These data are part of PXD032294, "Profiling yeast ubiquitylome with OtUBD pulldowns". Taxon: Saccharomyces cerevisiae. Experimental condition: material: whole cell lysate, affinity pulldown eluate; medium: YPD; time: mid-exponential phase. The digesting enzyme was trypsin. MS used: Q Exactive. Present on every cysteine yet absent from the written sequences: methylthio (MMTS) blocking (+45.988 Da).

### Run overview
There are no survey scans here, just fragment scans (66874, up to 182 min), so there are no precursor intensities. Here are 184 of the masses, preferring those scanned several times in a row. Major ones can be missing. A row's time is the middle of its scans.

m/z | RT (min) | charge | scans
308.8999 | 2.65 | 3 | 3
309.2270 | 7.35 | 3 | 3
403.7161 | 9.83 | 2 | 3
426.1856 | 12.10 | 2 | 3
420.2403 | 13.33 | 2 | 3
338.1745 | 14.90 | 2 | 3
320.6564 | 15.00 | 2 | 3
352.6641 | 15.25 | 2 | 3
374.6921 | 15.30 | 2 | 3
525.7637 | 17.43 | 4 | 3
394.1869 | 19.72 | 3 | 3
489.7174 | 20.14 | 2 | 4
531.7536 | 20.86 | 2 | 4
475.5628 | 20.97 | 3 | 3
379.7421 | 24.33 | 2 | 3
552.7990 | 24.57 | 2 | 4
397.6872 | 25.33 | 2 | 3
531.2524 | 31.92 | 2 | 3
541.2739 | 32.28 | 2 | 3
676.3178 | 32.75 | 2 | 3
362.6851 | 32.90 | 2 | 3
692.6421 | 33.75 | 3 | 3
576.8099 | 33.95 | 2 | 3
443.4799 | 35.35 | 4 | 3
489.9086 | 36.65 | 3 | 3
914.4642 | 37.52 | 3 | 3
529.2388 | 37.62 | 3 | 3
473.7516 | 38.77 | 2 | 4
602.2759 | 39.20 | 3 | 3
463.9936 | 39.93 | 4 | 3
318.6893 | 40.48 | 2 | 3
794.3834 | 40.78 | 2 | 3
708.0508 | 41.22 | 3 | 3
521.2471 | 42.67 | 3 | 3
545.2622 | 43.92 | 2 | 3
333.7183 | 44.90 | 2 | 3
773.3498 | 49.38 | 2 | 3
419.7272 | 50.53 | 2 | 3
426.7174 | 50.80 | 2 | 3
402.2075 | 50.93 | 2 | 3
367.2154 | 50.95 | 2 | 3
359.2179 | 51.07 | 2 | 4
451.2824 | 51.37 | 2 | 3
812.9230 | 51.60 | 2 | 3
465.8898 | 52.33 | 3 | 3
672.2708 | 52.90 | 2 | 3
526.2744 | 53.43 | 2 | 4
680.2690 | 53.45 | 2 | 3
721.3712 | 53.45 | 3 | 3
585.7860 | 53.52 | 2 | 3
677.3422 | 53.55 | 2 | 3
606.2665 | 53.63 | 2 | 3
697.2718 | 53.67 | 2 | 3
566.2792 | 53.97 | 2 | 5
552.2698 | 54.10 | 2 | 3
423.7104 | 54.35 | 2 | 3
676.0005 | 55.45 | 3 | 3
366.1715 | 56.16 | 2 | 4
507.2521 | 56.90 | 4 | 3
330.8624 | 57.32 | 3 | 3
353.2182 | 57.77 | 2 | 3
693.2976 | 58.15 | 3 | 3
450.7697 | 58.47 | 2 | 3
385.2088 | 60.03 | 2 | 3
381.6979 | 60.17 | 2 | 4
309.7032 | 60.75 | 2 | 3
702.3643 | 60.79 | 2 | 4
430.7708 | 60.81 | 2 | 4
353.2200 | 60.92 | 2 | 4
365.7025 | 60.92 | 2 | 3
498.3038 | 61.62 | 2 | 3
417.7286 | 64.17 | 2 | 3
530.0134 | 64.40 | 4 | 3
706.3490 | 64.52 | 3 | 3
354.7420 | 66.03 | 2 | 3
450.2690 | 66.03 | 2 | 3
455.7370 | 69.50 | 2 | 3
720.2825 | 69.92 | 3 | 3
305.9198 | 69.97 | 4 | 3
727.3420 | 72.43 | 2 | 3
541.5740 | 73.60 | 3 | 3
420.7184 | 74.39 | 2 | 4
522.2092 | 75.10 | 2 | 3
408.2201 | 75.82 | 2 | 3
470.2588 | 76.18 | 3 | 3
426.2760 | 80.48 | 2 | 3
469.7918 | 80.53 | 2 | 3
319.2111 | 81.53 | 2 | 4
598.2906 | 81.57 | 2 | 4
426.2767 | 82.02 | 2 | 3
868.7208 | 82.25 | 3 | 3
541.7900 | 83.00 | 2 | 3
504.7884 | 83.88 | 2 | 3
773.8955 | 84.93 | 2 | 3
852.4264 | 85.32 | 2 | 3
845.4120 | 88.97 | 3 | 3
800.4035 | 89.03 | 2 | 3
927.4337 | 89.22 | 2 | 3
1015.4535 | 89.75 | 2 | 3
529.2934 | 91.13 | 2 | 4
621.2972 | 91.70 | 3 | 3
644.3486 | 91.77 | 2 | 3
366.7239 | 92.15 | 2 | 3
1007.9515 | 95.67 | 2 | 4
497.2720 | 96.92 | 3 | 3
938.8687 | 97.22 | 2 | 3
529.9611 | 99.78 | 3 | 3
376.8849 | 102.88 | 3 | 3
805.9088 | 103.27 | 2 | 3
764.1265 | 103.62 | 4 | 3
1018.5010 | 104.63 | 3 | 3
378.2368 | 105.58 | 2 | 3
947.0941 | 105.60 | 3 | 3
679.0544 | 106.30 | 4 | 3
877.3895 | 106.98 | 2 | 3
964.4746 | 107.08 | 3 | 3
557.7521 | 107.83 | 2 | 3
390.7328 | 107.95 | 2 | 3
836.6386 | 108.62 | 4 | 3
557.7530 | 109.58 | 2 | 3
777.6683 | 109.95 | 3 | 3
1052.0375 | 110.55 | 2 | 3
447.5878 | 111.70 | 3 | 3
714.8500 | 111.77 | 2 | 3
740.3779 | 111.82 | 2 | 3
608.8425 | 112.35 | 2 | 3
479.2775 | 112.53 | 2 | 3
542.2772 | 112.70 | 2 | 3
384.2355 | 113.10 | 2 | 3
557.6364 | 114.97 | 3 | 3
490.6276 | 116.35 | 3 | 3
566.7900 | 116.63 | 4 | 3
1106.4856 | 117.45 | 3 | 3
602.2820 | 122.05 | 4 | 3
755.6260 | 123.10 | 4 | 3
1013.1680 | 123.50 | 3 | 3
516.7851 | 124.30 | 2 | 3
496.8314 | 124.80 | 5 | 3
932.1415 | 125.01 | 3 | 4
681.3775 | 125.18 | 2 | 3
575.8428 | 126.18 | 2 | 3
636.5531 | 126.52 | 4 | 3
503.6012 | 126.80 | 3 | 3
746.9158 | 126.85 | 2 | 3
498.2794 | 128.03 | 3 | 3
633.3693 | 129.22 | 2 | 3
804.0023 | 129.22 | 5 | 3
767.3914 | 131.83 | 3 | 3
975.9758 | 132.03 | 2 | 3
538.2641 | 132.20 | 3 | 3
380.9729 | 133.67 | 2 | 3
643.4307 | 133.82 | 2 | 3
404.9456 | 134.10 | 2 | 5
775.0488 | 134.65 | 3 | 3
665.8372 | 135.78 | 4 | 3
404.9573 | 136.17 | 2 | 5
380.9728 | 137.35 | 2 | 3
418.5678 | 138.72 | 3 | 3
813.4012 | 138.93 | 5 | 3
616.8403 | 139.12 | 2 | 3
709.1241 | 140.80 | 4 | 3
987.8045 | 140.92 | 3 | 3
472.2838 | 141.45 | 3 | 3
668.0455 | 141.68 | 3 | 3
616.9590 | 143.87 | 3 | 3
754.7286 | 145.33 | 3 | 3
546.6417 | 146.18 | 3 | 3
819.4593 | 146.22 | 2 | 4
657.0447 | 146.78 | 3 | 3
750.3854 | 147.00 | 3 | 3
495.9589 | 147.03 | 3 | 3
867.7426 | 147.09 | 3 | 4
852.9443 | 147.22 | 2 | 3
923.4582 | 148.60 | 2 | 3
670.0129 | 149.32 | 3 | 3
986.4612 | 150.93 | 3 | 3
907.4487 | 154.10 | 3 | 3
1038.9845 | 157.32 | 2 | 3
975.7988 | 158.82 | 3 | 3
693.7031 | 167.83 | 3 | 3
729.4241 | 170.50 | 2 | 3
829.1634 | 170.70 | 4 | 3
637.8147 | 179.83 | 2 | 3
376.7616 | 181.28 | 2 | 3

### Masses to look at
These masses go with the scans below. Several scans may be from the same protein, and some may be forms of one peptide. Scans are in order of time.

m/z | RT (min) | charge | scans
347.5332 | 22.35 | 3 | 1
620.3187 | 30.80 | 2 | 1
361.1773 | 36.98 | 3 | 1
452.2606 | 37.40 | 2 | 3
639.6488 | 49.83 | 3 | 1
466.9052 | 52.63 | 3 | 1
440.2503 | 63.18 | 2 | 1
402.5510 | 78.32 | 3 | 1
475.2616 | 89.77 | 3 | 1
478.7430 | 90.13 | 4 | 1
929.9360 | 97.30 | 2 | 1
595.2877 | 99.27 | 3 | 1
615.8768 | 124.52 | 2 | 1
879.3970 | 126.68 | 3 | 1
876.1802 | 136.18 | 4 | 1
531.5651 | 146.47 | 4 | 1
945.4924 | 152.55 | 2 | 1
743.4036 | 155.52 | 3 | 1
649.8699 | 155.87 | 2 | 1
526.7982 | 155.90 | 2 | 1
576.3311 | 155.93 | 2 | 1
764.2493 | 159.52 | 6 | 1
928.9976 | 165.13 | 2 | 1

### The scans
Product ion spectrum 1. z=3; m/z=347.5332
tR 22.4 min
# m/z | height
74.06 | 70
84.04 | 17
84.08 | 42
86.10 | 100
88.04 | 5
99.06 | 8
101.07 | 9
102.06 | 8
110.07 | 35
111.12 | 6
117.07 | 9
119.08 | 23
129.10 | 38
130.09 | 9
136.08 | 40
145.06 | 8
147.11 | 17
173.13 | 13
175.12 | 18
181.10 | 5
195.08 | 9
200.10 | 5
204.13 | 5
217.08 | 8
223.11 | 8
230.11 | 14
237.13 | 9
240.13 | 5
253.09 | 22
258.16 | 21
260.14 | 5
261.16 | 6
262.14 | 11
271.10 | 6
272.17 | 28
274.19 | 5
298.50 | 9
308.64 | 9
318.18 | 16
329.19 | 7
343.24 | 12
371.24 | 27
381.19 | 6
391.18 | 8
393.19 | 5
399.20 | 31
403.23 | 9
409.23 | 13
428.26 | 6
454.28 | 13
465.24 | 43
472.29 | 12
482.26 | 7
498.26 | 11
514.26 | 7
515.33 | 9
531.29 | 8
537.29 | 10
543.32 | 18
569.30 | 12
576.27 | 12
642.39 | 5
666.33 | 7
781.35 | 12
Assignments:
147.11 → y1
74.06 → y1 2+
262.14 → y2
399.20 → y3
200.10 → y3 2+
498.26 → y4
569.30 → y5
258.16 → b2
371.24 → b3
472.29 → b4
543.32 → b5
642.39 → b6
129.10 → y1-H2O
130.09 → y1-NH3
381.19 → y3-H2O
454.28 → b4-H2O
343.24 → a3
515.33 → a5
237.13 → int. VH
253.09 → int. HD
84.08 → immonium K-NH3
86.10 → immonium L/I
88.04 → immonium D
110.07 → immonium H
Candidate peptides:
  RTLTAVHDK (very high)
Protein: Small ribosomal subunit protein eS7A (RPS7A, P26786) (or a close relative)

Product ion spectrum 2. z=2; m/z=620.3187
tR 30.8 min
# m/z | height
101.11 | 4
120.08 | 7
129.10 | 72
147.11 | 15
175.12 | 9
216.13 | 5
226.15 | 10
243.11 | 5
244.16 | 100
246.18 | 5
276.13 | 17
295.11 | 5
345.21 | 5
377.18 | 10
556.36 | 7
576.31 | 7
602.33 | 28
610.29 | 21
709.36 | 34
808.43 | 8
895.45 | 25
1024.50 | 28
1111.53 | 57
Assignments:
175.12 → y1
610.29 → y5
709.36 → y6
808.43 → y7
895.45 → y8
1024.50 → y9
1111.53 → y10
216.13 → b2
101.11 → a1
Candidate peptides:
  KSESVVYQGSR (very high)
Protein: Protein disulfide-isomerase (PDI1, P17967)

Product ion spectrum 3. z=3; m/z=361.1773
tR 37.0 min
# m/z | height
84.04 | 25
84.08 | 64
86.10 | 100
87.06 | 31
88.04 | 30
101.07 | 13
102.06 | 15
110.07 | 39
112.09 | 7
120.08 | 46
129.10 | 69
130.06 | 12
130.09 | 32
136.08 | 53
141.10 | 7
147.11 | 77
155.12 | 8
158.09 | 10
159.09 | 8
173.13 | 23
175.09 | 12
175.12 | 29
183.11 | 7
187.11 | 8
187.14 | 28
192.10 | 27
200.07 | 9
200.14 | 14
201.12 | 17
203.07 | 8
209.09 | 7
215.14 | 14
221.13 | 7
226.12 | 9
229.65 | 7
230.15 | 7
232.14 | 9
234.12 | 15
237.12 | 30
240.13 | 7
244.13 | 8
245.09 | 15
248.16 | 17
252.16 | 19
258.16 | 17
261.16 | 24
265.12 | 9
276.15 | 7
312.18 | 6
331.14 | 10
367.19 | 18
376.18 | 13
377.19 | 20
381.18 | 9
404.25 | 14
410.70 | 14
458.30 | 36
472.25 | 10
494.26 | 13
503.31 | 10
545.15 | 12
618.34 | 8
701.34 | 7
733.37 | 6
Assignments:
147.11 → y1
276.15 → y2
404.25 → y3
503.31 → y4
252.16 → y4 2+
618.34 → y5
733.37 → y6
367.19 → y6 2+
410.70 → y7 2+
129.10 → y1-H2O
130.09 → y1-NH3
245.09 → b2-NH3
331.14 → b3-H2O
87.06 → a1
234.12 → a2
84.04 → immonium E-H2O
84.08 → immonium K-NH3
88.04 → immonium D
102.06 → immonium E
120.08 → immonium F
Candidate peptides:
  NFSDDVKEK (very high)
Protein: Methylenetetrahydrofolate dehydrogenase [NAD(+)] (MTD1, Q02046)

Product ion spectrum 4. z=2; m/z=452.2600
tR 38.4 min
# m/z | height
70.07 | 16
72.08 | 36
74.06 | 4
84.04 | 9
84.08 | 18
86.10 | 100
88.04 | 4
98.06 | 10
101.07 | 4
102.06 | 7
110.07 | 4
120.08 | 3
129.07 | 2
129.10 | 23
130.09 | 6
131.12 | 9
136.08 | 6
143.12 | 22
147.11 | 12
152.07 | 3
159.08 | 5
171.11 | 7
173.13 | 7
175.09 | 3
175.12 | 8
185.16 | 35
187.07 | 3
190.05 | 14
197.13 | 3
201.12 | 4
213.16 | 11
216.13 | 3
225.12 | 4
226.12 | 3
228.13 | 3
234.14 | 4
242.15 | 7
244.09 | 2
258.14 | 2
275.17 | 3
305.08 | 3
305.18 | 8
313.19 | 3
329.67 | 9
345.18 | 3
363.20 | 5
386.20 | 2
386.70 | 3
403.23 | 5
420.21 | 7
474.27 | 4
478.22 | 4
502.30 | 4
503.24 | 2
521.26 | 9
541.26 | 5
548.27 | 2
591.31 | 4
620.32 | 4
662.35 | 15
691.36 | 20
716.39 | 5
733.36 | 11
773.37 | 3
Assignments:
147.11 → y1
305.18 → y3
420.21 → y4
521.26 → y5
620.32 → y6
691.36 → y7
213.16 → b2
129.10 → y1-H2O
130.09 → y1-NH3
503.24 → y5-H2O
185.16 → a2
143.12 → int. AV-CO
159.08 → int. GT
171.11 → int. AV
173.13 → int. VT-CO
201.12 → int. VT
72.08 → immonium V
74.06 → immonium T
84.08 → immonium K-NH3
86.10 → immonium L/I
Candidate peptides:
  VIAVTN(deam)GTK (very high)
Protein: Tryptophan synthase (TRP5, P00931)

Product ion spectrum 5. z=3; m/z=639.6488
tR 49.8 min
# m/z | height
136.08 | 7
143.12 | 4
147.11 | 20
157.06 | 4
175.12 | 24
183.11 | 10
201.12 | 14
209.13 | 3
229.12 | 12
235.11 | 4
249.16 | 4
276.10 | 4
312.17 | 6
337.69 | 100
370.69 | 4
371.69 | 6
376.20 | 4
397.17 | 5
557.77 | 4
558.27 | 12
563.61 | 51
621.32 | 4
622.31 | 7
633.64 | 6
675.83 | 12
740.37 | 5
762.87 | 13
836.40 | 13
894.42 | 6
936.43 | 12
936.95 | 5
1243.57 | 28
Assignments: -
Candidate peptides: unassigned

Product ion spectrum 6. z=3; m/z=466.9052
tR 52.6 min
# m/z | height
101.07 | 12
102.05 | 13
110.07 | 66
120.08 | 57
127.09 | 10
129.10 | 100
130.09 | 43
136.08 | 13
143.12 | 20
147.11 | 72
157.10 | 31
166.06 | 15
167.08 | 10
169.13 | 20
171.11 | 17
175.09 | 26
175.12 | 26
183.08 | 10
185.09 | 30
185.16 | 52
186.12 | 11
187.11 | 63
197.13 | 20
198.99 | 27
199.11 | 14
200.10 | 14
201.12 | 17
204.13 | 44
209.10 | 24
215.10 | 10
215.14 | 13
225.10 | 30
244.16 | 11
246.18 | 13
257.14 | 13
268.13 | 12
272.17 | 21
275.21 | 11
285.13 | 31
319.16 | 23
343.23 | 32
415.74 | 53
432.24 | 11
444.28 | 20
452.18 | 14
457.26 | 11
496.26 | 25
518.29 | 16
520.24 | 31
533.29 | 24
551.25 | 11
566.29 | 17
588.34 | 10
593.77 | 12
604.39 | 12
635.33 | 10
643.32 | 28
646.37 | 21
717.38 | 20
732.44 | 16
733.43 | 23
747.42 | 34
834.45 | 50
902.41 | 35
Assignments:
147.11 → y1
246.18 → y2
343.23 → y3
444.28 → y4
902.41 → y8
520.24 → y9 2+
593.77 → y10 2+
129.10 → y1-H2O
130.09 → y1-NH3
185.16 → a2
110.07 → immonium H
120.08 → immonium F
Candidate peptides:
  IVFHNDNDTPVK (very high)
Protein: GPI transamidase component GPI16 (GPI16, P38875)

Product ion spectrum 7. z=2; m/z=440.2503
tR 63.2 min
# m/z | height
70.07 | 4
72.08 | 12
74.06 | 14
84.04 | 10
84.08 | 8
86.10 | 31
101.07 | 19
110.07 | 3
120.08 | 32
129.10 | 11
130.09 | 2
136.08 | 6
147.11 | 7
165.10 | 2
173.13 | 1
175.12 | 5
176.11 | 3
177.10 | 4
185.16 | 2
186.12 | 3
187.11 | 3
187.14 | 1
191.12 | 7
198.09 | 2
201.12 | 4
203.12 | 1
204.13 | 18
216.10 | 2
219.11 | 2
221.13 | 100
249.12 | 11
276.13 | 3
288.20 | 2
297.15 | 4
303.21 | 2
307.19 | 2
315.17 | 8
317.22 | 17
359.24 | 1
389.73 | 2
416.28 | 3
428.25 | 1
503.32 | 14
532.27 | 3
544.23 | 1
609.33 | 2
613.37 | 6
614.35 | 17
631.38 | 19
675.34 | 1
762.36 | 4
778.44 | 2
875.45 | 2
Assignments:
147.11 → y1
204.13 → y2
317.22 → y3
416.28 → y4
503.32 → y5
631.38 → y6
778.44 → y7
389.73 → y7 2+
249.12 → b2
129.10 → y1-H2O
130.09 → y1-NH3
186.12 → y2-H2O
187.11 → y2-NH3
613.37 → y6-H2O
614.35 → y6-NH3
307.19 → y6-H2O 2+
74.06 → a1
221.13 → a2
198.09 → int. QS-H2O
216.10 → int. QS
276.13 → int. FQ
297.15 → int. QSV-H2O
315.17 → int. QSV
428.25 → int. QSVI
72.08 → immonium V
84.04 → immonium Q-NH3
84.08 → immonium K-NH3
86.10 → immonium L/I
101.07 → immonium Q
120.08 → immonium F
Candidate peptides:
  TFQSVIGK (very high)
Protein: Tryptophan synthase (TRP5, P00931)

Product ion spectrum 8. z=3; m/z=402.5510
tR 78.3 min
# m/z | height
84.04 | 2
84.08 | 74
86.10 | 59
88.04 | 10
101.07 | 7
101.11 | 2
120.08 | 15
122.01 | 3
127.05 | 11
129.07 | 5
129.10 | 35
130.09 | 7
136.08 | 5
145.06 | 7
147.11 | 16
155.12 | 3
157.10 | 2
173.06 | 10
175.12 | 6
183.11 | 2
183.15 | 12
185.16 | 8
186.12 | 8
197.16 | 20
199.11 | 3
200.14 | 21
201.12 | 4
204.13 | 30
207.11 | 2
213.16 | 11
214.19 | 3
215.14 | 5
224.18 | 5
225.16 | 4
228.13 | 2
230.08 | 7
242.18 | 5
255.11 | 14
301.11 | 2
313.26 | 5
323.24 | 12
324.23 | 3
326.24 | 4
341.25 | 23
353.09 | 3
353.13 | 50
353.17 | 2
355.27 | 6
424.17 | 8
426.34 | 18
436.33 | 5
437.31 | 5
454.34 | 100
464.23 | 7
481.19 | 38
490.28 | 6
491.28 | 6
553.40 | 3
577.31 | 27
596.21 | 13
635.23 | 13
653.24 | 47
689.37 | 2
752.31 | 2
Assignments:
147.11 → y1
204.13 → y2
353.13 → y3
424.17 → y4
481.19 → y5
596.21 → y6
653.24 → y7
752.31 → y8
242.18 → b2
341.25 → b3
454.34 → b4
553.40 → b5
129.10 → y1-H2O
130.09 → y1-NH3
186.12 → y2-H2O
635.23 → y7-H2O
224.18 → b2-H2O
225.16 → b2-NH3
323.24 → b3-H2O
324.23 → b3-NH3
436.33 → b4-H2O
437.31 → b4-NH3
101.11 → a1
214.19 → a2
313.26 → a3
426.34 → a4
101.07 → int. GA-CO
129.07 → int. GA
145.06 → int. GD-CO
157.10 → int. VG
173.06 → int. GD
185.16 → int. LV-CO
213.16 → int. LV
230.08 → int. GDG
301.11 → int. GDGA
326.24 → int. LVI
84.08 → immonium K-NH3
86.10 → immonium L/I
88.04 → immonium D
Candidate peptides:
  KLVIVGDGACGK (very high)
Protein: GTP-binding protein RHO1 (RHO1, P06780)

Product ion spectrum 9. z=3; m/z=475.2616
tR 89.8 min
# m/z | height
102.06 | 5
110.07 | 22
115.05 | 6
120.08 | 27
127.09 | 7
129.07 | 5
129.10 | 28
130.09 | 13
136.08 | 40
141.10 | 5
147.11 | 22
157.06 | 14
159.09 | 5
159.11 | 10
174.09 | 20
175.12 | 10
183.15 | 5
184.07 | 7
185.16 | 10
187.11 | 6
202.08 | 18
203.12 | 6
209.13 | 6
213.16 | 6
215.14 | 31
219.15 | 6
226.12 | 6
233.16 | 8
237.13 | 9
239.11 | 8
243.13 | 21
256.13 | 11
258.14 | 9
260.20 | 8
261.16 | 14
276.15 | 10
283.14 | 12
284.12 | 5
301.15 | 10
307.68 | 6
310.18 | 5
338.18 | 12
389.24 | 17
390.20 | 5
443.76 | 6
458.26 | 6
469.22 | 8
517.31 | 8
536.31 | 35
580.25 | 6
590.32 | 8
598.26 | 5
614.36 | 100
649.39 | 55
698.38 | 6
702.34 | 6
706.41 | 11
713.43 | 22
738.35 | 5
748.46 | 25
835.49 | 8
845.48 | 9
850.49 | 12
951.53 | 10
Assignments:
175.12 → y1
517.31 → y5
614.36 → y6
307.68 → y6 2+
713.43 → y7
850.49 → y8
951.53 → y9
243.13 → b2
215.14 → a2
256.13 → int. PSA
338.18 → int. VTH
469.22 → int. MVTH
102.06 → immonium E
110.07 → immonium H
Candidate peptides:
  IEMVTHVPSALAR (very high)
Protein: GPI transamidase component GPI16 (GPI16, P38875)

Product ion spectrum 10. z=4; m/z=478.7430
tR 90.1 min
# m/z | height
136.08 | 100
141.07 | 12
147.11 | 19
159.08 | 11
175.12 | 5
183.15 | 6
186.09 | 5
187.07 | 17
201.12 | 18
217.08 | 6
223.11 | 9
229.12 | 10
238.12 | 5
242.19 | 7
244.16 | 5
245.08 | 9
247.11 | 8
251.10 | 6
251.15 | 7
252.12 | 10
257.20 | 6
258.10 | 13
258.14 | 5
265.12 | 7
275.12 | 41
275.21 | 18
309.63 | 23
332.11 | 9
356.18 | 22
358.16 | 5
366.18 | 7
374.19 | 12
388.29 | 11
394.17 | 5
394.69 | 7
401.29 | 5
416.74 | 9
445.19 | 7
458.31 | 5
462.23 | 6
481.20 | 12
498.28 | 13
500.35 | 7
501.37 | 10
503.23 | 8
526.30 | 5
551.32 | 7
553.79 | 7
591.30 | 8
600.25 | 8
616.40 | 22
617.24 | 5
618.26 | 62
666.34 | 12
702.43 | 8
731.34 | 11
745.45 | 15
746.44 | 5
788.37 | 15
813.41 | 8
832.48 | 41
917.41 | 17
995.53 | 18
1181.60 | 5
Assignments:
147.11 → y1
275.21 → y2
388.29 → y3
501.37 → y4
616.40 → y5
745.45 → y6
832.48 → y7
416.74 → y7 2+
995.53 → y8
498.28 → y8 2+
1181.60 → y10
591.30 → y10 2+
275.12 → b2
374.19 → b3
503.23 → b4
252.12 → b4 2+
618.26 → b5
309.63 → b5 2+
731.34 → b6
366.18 → b6 2+
788.37 → b7
394.69 → b7 2+
917.41 → b8
257.20 → y2-H2O
553.79 → y9-H2O 2+
356.18 → b3-H2O
600.25 → b5-H2O
159.08 → int. GE-CO
187.07 → int. GE
201.12 → int. VE-CO
217.08 → int. SE
223.11 → int. YS-CO
229.12 → int. VE
242.19 → int. LK
245.08 → int. ED
251.10 → int. YS
332.11 → int. SED
358.16 → int. EDL
445.19 → int. SEDL
481.20 → int. HVED
136.08 → immonium Y
Candidate peptides:
  HHVEDLGEYSEDLLKK (very high)
Protein: Methylenetetrahydrofolate dehydrogenase [NAD(+)] (MTD1, Q02046)

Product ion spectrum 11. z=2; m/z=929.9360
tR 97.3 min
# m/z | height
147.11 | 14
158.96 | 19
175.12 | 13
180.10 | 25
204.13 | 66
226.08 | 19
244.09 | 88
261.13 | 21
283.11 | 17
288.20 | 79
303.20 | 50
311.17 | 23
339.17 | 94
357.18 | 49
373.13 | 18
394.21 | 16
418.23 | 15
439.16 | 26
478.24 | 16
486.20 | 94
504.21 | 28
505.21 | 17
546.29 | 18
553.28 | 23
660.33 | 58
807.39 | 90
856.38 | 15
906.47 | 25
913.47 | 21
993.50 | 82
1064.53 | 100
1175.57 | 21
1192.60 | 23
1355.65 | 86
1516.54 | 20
Assignments:
147.11 → y1
204.13 → y2
303.20 → y3
418.23 → y4
546.29 → y5
660.33 → y6
807.39 → y7
906.47 → y8
993.50 → y9
1064.53 → y10
1192.60 → y11
1355.65 → y12
244.09 → b2
357.18 → b3
504.21 → b4
1175.57 → y11-NH3
226.08 → b2-H2O
339.17 → b3-H2O
486.20 → b4-H2O
261.13 → int. LM(ox)
439.16 → int. M(ox)YQ
505.21 → int. FNQD
Candidate peptides:
  ENLM(ox)YQASVFNQDVGK (very high)
Protein: Mitochondrial-processing peptidase subunit alpha (MAS2, P11914)

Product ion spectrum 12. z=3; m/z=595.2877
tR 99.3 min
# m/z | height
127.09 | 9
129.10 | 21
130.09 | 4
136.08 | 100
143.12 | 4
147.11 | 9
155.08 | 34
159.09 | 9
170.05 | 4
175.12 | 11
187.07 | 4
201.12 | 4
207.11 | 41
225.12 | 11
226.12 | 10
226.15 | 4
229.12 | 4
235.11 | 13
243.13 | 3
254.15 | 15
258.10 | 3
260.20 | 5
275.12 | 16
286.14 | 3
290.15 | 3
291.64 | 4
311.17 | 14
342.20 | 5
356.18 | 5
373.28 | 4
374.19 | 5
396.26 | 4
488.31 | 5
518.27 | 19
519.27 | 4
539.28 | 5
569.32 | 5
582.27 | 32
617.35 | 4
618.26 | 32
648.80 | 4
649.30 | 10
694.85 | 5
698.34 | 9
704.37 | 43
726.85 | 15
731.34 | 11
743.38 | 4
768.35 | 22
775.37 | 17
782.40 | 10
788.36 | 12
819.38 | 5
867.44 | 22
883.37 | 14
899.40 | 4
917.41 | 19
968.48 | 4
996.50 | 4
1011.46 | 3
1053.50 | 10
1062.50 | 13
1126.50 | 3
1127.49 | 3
Relative to scan 10, the neutral mass is about 128.10 Da lighter. Shared peaks include scan 10's b2, b3, b5, b6, b7, b8 and y1. Shifted by that mass: scan 10's y3 to 260.20 (y2 here), y4 to 373.28 (y3 here), y5 to 488.31 (y4 here), y6 to 617.35 (y5 here), y7 to 704.37 (y6 here).
Assignments:
147.11 → y1
260.20 → y2
373.28 → y3
488.31 → y4
617.35 → y5
704.37 → y6
867.44 → y7
1053.50 → y9
275.12 → b2
374.19 → b3
618.26 → b5
731.34 → b6
788.36 → b7
917.41 → b8
819.38 → b14 2+
129.10 → y1-H2O
130.09 → y1-NH3
356.18 → b3-H2O
899.40 → b8-H2O
187.07 → int. GE
201.12 → int. VE-CO
229.12 → int. VE
286.14 → int. DLG
342.20 → int. DLL
136.08 → immonium Y
Candidate peptides:
  HHVEDLGEYSEDLLK (very high)
Protein: Methylenetetrahydrofolate dehydrogenase [NAD(+)] (MTD1, Q02046)

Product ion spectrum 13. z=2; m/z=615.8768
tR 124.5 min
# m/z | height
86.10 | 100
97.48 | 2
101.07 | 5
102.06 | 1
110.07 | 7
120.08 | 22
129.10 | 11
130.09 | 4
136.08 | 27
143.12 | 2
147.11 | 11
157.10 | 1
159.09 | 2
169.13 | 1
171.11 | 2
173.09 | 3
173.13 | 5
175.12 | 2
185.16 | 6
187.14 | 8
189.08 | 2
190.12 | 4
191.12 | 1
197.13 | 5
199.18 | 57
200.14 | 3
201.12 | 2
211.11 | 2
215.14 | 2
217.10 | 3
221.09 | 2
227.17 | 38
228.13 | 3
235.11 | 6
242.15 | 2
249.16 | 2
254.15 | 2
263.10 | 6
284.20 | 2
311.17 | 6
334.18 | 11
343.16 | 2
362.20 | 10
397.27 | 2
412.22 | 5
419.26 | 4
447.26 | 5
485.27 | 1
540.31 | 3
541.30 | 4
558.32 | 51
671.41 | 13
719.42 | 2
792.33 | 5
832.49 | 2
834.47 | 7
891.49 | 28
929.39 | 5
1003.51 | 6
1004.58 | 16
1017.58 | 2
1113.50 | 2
Assignments:
147.11 → y1
362.20 → y3
558.32 → y5
671.41 → y6
834.47 → y7
891.49 → y8
1004.58 → y9
227.17 → b2
129.10 → y1-H2O
130.09 → y1-NH3
540.31 → y5-H2O
541.30 → y5-NH3
199.18 → a2
143.12 → int. IG-CO
169.13 → int. PV-CO
171.11 → int. IG
197.13 → int. PV
221.09 → int. GY
284.20 → int. LIG
311.17 → int. PVN
334.18 → int. IGY
412.22 → int. PVNT
447.26 → int. LIGY
86.10 → immonium L/I
136.08 → immonium Y
Candidate peptides:
  LLIGYLPVNTK (very high)
Protein: GTPase-activating protein GYP1 (GYP1, Q08484)

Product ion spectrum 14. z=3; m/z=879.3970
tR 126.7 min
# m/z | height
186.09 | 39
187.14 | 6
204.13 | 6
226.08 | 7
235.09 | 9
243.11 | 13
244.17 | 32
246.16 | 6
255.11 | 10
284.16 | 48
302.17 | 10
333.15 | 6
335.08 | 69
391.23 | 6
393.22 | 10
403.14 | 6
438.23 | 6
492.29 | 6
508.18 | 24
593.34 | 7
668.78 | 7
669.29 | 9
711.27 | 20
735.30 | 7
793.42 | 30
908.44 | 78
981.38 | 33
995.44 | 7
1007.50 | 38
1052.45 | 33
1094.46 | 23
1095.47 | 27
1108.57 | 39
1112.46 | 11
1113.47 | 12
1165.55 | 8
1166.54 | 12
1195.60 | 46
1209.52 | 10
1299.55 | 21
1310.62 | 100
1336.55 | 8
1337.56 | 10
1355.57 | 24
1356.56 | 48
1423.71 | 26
Assignments: -
Candidate peptides: unassigned

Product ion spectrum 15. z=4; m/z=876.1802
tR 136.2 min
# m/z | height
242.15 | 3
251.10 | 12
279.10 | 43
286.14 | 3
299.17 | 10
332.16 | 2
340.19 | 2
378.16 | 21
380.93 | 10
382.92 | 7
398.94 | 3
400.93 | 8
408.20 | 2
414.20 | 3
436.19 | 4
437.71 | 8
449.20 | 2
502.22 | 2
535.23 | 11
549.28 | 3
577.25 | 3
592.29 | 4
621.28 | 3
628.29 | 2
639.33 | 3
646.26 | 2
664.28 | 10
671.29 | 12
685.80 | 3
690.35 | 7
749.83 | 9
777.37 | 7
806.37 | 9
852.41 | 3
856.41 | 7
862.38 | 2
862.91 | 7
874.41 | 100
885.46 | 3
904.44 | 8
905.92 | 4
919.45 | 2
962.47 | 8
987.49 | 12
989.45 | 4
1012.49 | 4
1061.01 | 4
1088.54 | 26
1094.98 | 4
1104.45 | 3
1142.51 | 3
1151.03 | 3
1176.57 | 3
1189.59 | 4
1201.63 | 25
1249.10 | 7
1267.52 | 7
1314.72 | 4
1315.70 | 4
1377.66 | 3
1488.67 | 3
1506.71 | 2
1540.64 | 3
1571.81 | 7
Assignments:
535.23 → y5
664.28 → y6
777.37 → y7
437.71 → y8 2+
987.49 → y9
1088.54 → y10
1201.63 → y11
1314.72 → y12
1571.81 → y14
279.10 → b2
378.16 → b3
449.20 → b4
577.25 → b5
690.35 → b6
1151.03 → b20 2+
646.26 → y6-H2O
856.41 → b8-H2O
1142.51 → b20-NH3 2+
1249.10 → b22-H2O 2+
251.10 → a2
242.15 → int. QL
286.14 → int. DVA
299.17 → int. VAQ
340.19 → int. PIE
414.20 → int. DVAQ
436.19 → int. PSNH
671.29 → int. PIESED
Candidate peptides:
  YDVAQLPSNHPIEDDHVEQIITIPIESEDGK (very high)
Protein: [Pyruvate dehydrogenase [acetyl-transferring]]-phosphatase 1, mitochondrial (PTC5, Q12511)

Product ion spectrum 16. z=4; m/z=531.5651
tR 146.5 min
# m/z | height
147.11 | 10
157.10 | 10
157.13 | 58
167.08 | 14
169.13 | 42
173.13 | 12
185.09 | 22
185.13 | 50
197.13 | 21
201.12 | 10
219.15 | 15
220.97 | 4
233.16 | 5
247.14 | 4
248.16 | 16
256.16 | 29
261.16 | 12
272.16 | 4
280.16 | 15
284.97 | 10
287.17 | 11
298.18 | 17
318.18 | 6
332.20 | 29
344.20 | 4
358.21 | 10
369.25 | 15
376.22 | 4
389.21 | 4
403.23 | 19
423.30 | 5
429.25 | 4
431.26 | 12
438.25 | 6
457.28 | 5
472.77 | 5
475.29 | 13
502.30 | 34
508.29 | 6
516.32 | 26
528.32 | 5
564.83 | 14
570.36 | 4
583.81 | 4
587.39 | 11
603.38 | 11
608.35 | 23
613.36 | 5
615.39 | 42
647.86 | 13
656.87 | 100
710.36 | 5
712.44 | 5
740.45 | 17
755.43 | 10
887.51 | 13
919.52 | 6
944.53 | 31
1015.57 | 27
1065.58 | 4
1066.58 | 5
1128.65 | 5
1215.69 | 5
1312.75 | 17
Assignments:
147.11 → y1
248.16 → y2
376.22 → y3
475.29 → y4
603.38 → y5
740.45 → y6
887.51 → y7
944.53 → y8
472.77 → y8 2+
1015.57 → y9
508.29 → y9 2+
1128.65 → y10
564.83 → y10 2+
1215.69 → y11
608.35 → y11 2+
1312.75 → y12
656.87 → y12 2+
438.25 → y12 3+
185.13 → b2
256.16 → b3
369.25 → b4
516.32 → b5
615.39 → b6
712.44 → b7
358.21 → y3-H2O
457.28 → y4-H2O
647.86 → y12-H2O 2+
157.13 → a2
587.39 → a6
157.10 → int. PS-CO
167.08 → int. PS-H2O
169.13 → int. VP-CO
173.13 → int. SL-CO
185.09 → int. PS
197.13 → int. VP
201.12 → int. SL
219.15 → int. FV-CO
233.16 → int. IF-CO
247.14 → int. FV
261.16 → int. IF
272.16 → int. SLA
280.16 → int. PSL-H2O
298.18 → int. PSL
332.20 → int. AIF
344.20 → int. FVP
389.21 → int. LAGF
431.26 → int. AIFV
Candidate peptides:
  ALAIFVPVPSLAGFHKVQTK (very high)
Protein: Small ribosomal subunit protein eS7A (RPS7A, P26786)

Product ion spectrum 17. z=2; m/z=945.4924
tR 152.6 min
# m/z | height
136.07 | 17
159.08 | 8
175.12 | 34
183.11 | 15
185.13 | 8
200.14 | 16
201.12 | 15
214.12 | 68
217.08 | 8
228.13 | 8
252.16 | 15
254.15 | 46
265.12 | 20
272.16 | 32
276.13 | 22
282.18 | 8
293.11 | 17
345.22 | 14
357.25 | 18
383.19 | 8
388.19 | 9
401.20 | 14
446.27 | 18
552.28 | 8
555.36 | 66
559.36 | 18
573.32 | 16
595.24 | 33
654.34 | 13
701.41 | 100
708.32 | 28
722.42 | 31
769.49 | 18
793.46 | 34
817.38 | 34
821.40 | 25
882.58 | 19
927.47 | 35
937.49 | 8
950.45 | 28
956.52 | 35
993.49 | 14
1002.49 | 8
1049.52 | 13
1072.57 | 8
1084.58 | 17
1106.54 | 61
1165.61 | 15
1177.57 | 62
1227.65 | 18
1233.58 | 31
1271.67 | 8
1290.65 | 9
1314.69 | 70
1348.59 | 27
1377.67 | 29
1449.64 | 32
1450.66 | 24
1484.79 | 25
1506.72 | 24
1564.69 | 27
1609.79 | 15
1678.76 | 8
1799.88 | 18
Assignments:
175.12 → y1
555.36 → y5
769.49 → y7
882.58 → y8
1227.65 → y11
1314.69 → y12
1484.79 → y14
293.11 → b2
388.19 → b3-H2O
265.12 → a2
136.07 → immonium Y
Candidate peptides:
  EYLGISDDDITIPVALR (very high)
Protein: Transcriptional regulatory protein RXT2 (RXT2, P38255)

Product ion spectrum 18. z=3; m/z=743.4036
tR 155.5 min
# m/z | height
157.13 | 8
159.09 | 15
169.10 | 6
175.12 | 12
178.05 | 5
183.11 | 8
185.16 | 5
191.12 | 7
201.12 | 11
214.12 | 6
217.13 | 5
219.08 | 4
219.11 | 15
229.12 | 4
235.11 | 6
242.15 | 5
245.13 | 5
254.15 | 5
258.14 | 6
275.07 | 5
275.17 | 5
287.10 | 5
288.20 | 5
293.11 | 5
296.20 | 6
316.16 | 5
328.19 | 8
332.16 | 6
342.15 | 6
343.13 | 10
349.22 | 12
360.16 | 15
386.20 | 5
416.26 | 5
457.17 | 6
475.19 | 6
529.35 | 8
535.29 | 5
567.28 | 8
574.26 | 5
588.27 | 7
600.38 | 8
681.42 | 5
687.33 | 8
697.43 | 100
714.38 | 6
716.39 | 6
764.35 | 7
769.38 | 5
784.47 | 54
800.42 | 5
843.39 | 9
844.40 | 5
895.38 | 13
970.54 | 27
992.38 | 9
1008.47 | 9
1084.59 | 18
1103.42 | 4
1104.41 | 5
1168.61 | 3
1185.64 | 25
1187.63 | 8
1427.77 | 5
Assignments:
175.12 → y1
288.20 → y2
1427.77 → y11
201.12 → b2
800.42 → b8
183.11 → b2-H2O
296.20 → b3-H2O
Candidate peptides:
  LSLNSSTPMEDLPLRERLR isolated at M+1 (low)
Protein: Protein AHC1 (AHC1, Q12433), if the peptide is right

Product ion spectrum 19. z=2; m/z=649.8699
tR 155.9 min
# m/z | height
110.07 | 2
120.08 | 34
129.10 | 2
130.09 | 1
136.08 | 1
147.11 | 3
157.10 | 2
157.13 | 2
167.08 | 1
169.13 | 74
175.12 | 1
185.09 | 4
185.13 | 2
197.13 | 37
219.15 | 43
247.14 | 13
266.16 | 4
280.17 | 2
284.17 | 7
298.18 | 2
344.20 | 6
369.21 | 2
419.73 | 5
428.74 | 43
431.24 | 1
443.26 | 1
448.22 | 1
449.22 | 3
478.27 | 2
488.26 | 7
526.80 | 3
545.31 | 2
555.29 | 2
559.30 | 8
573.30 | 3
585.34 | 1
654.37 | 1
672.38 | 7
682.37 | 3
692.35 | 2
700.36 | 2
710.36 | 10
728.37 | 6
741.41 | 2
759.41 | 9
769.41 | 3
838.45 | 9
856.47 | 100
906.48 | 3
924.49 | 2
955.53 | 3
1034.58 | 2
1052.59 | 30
Assignments:
147.11 → y1
284.17 → y2
488.26 → y4
559.30 → y5
672.38 → y6
759.41 → y7
856.47 → y8
428.74 → y8 2+
955.53 → y9
478.27 → y9 2+
1052.59 → y10
526.80 → y10 2+
247.14 → b2
344.20 → b3
443.26 → b4
129.10 → y1-H2O
130.09 → y1-NH3
266.16 → y2-H2O
741.41 → y7-H2O
838.45 → y8-H2O
419.73 → y8-H2O 2+
1034.58 → y10-H2O
219.15 → a2
157.10 → int. PS-CO
157.13 → int. LA-CO
167.08 → int. PS-H2O
169.13 → int. VP-CO
185.09 → int. PS
185.13 → int. LA
197.13 → int. VP
280.17 → int. PSL-H2O
298.18 → int. PSL
369.21 → int. PSLA
573.30 → int. PSLAGF
110.07 → immonium H
120.08 → immonium F
Candidate peptides:
  FVPVPSLAGFHK (high)
Protein: Small ribosomal subunit protein eS7A (RPS7A, P26786)

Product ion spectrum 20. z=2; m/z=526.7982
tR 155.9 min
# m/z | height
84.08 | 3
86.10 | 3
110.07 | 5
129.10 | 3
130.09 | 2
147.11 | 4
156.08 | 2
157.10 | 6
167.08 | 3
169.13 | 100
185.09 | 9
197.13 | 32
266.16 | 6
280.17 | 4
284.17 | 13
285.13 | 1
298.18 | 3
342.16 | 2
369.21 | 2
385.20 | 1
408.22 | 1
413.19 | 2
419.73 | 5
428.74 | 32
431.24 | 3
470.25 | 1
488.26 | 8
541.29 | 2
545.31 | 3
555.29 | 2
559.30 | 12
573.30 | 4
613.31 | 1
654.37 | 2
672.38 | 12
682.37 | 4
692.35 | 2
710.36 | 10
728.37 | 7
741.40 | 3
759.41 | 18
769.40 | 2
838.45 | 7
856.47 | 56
Against scan 19, this peptide measures about 246.14 Da lighter. Shared peaks include that scan's y1, y2, y4, y5, y6, y7, y8 and y8 2+.
Assignments:
147.11 → y1
284.17 → y2
488.26 → y4
559.30 → y5
672.38 → y6
759.41 → y7
856.47 → y8
428.74 → y8 2+
197.13 → b2
129.10 → y1-H2O
130.09 → y1-NH3
266.16 → y2-H2O
470.25 → y4-H2O
741.40 → y7-H2O
838.45 → y8-H2O
419.73 → y8-H2O 2+
169.13 → a2
157.10 → int. PS-CO
167.08 → int. PS-H2O
185.09 → int. PS
280.17 → int. PSL-H2O
285.13 → int. FH
298.18 → int. PSL
342.16 → int. GFH
369.21 → int. PSLA
413.19 → int. AGFH
573.30 → int. PSLAGF
84.08 → immonium K-NH3
86.10 → immonium L/I
110.07 → immonium H
Candidate peptides:
  PVPSLAGFHK (very high)
Protein: Small ribosomal subunit protein eS7A (RPS7A, P26786)

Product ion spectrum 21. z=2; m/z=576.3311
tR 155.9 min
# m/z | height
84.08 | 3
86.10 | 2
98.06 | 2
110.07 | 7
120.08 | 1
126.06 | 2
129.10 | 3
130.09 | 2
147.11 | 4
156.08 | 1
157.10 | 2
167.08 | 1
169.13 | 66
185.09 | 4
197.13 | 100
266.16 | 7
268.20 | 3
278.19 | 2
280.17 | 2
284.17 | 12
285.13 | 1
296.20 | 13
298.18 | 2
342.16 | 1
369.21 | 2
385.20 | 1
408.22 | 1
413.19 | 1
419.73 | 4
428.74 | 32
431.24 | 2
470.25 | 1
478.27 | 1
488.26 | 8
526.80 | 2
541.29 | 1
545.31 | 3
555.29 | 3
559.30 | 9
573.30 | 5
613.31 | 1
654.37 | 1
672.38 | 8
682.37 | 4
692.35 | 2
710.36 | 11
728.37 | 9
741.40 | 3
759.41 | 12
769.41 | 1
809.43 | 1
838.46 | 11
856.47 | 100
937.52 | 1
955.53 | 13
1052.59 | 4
Compared with scan 20, the neutral mass is about 99.07 Da heavier. The peaks in common include that scan's y1, y2, y4, y5, y6, y7, y8 and y8 2+. Shifted by that mass: that scan's b2 to 296.20 (b3 here).
Assignments:
147.11 → y1
284.17 → y2
488.26 → y4
559.30 → y5
672.38 → y6
759.41 → y7
856.47 → y8
428.74 → y8 2+
955.53 → y9
478.27 → y9 2+
1052.59 → y10
526.80 → y10 2+
197.13 → b2
296.20 → b3
129.10 → y1-H2O
130.09 → y1-NH3
266.16 → y2-H2O
470.25 → y4-H2O
741.40 → y7-H2O
838.46 → y8-H2O
419.73 → y8-H2O 2+
937.52 → y9-H2O
278.19 → b3-H2O
169.13 → a2
268.20 → a3
157.10 → int. PS-CO
167.08 → int. PS-H2O
185.09 → int. PS
280.17 → int. PSL-H2O
285.13 → int. FH
298.18 → int. PSL
342.16 → int. GFH
369.21 → int. PSLA
573.30 → int. PSLAGF
84.08 → immonium K-NH3
86.10 → immonium L/I
110.07 → immonium H
120.08 → immonium F
Candidate peptides:
  VPVPSLAGFHK (very high)
Protein: Small ribosomal subunit protein eS7A (RPS7A, P26786)

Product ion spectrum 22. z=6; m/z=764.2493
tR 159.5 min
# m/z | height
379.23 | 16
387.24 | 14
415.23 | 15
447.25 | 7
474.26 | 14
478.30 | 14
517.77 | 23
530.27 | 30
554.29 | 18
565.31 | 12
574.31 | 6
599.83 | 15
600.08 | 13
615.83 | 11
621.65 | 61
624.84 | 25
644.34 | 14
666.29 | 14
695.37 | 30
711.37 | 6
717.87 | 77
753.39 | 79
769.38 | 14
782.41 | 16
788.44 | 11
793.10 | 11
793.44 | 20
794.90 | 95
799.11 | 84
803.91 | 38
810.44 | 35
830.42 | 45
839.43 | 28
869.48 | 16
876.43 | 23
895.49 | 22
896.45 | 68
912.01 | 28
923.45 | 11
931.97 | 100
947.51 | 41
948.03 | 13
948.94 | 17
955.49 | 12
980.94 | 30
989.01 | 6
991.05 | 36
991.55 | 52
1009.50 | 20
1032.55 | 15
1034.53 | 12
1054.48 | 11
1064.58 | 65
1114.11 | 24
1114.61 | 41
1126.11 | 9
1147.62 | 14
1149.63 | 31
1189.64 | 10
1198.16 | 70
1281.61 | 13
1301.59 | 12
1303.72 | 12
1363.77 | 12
Assignments: -
Candidate peptides: no confident match

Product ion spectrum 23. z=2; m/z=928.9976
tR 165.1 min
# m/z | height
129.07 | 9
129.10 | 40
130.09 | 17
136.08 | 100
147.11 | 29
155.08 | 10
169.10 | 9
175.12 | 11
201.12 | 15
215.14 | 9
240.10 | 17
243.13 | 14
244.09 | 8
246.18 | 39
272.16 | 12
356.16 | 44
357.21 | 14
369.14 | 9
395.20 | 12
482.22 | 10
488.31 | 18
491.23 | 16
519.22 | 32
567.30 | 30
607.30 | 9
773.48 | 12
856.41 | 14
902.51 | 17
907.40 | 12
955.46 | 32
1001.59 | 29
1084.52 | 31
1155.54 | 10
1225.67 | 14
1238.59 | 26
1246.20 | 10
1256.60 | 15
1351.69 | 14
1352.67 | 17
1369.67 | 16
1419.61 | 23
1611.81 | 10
Assignments:
147.11 → y1
246.18 → y2
488.31 → y4
773.48 → y7
902.51 → y8
1001.59 → y9
1225.67 → y11
356.16 → b3
519.22 → b4
856.41 → b7
955.46 → b8
1084.52 → b9
1155.54 → b10
1256.60 → b11
1369.67 → b12
1611.81 → b14
129.10 → y1-H2O
130.09 → y1-NH3
357.21 → y3-H2O
1238.59 → b11-H2O
1351.69 → b12-H2O
1352.67 → b12-NH3
491.23 → a4
201.12 → int. LS
215.14 → int. TI
243.13 → int. LE
136.08 → immonium Y
Candidate peptides:
  (pyro)-QLMYLSHVEATILEVK (very high)
Protein: Eukaryotic translation initiation factor 5B (FUN12, P39730)

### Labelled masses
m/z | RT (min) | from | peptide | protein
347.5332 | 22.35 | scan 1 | RTLTAVHDK | RPS7A (or a close relative)
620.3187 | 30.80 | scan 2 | KSESVVYQGSR | PDI1
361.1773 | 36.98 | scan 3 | NFSDDVKEK | MTD1
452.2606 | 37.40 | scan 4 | VIAVTN(deam)GTK | TRP5
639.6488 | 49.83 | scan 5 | unlabelled | -
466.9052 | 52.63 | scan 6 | IVFHNDNDTPVK | GPI16
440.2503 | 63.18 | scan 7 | TFQSVIGK | TRP5
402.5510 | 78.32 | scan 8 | KLVIVGDGACGK | RHO1
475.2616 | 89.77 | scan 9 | IEMVTHVPSALAR | GPI16
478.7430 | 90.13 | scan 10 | HHVEDLGEYSEDLLKK | MTD1
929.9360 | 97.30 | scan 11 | ENLM(ox)YQASVFNQDVGK | MAS2
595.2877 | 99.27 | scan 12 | HHVEDLGEYSEDLLK | MTD1
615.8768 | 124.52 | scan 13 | LLIGYLPVNTK | GYP1
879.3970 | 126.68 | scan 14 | unlabelled | -
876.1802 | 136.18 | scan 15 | YDVAQLPSNHPIEDDHVEQIITIPIESEDGK | PTC5
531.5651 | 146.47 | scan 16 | ALAIFVPVPSLAGFHKVQTK | RPS7A
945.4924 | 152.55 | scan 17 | EYLGISDDDITIPVALR | RXT2
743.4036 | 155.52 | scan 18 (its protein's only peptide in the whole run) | LSLNSSTPMEDLPLRERLR isolated at M+1 (uncertain) | AHC1, if the peptide is right (rests on one peptide)
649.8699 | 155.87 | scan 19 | FVPVPSLAGFHK | RPS7A
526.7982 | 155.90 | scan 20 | PVPSLAGFHK | RPS7A
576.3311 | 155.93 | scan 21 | VPVPSLAGFHK | RPS7A
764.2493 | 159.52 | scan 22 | unlabelled | -
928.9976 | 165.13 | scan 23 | (pyro)-QLMYLSHVEATILEVK | FUN12

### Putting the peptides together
- Scans 1, 16, 19, 20 and 21: 5 peptides of Small ribosomal subunit protein eS7A (RPS7A, P26786). These scans cover residues 57-76 and 116-124 of its 190 residues. 1 of the peptides could also come from a close relative.
- Scans 3, 10 and 12: 3 peptides of Methylenetetrahydrofolate dehydrogenase [NAD(+)] (MTD1, Q02046). These scans cover residues 226-241 and 279-287 of its 320 residues.
- Scans 4 and 7: 2 peptides of Tryptophan synthase (TRP5, P00931). These scans cover residues 453-461 and 500-507 of its 707 residues.
- Scans 6 and 9: 2 peptides of GPI transamidase component GPI16 (GPI16, P38875). These scans cover residues 262-274 and 413-424 of its 610 residues.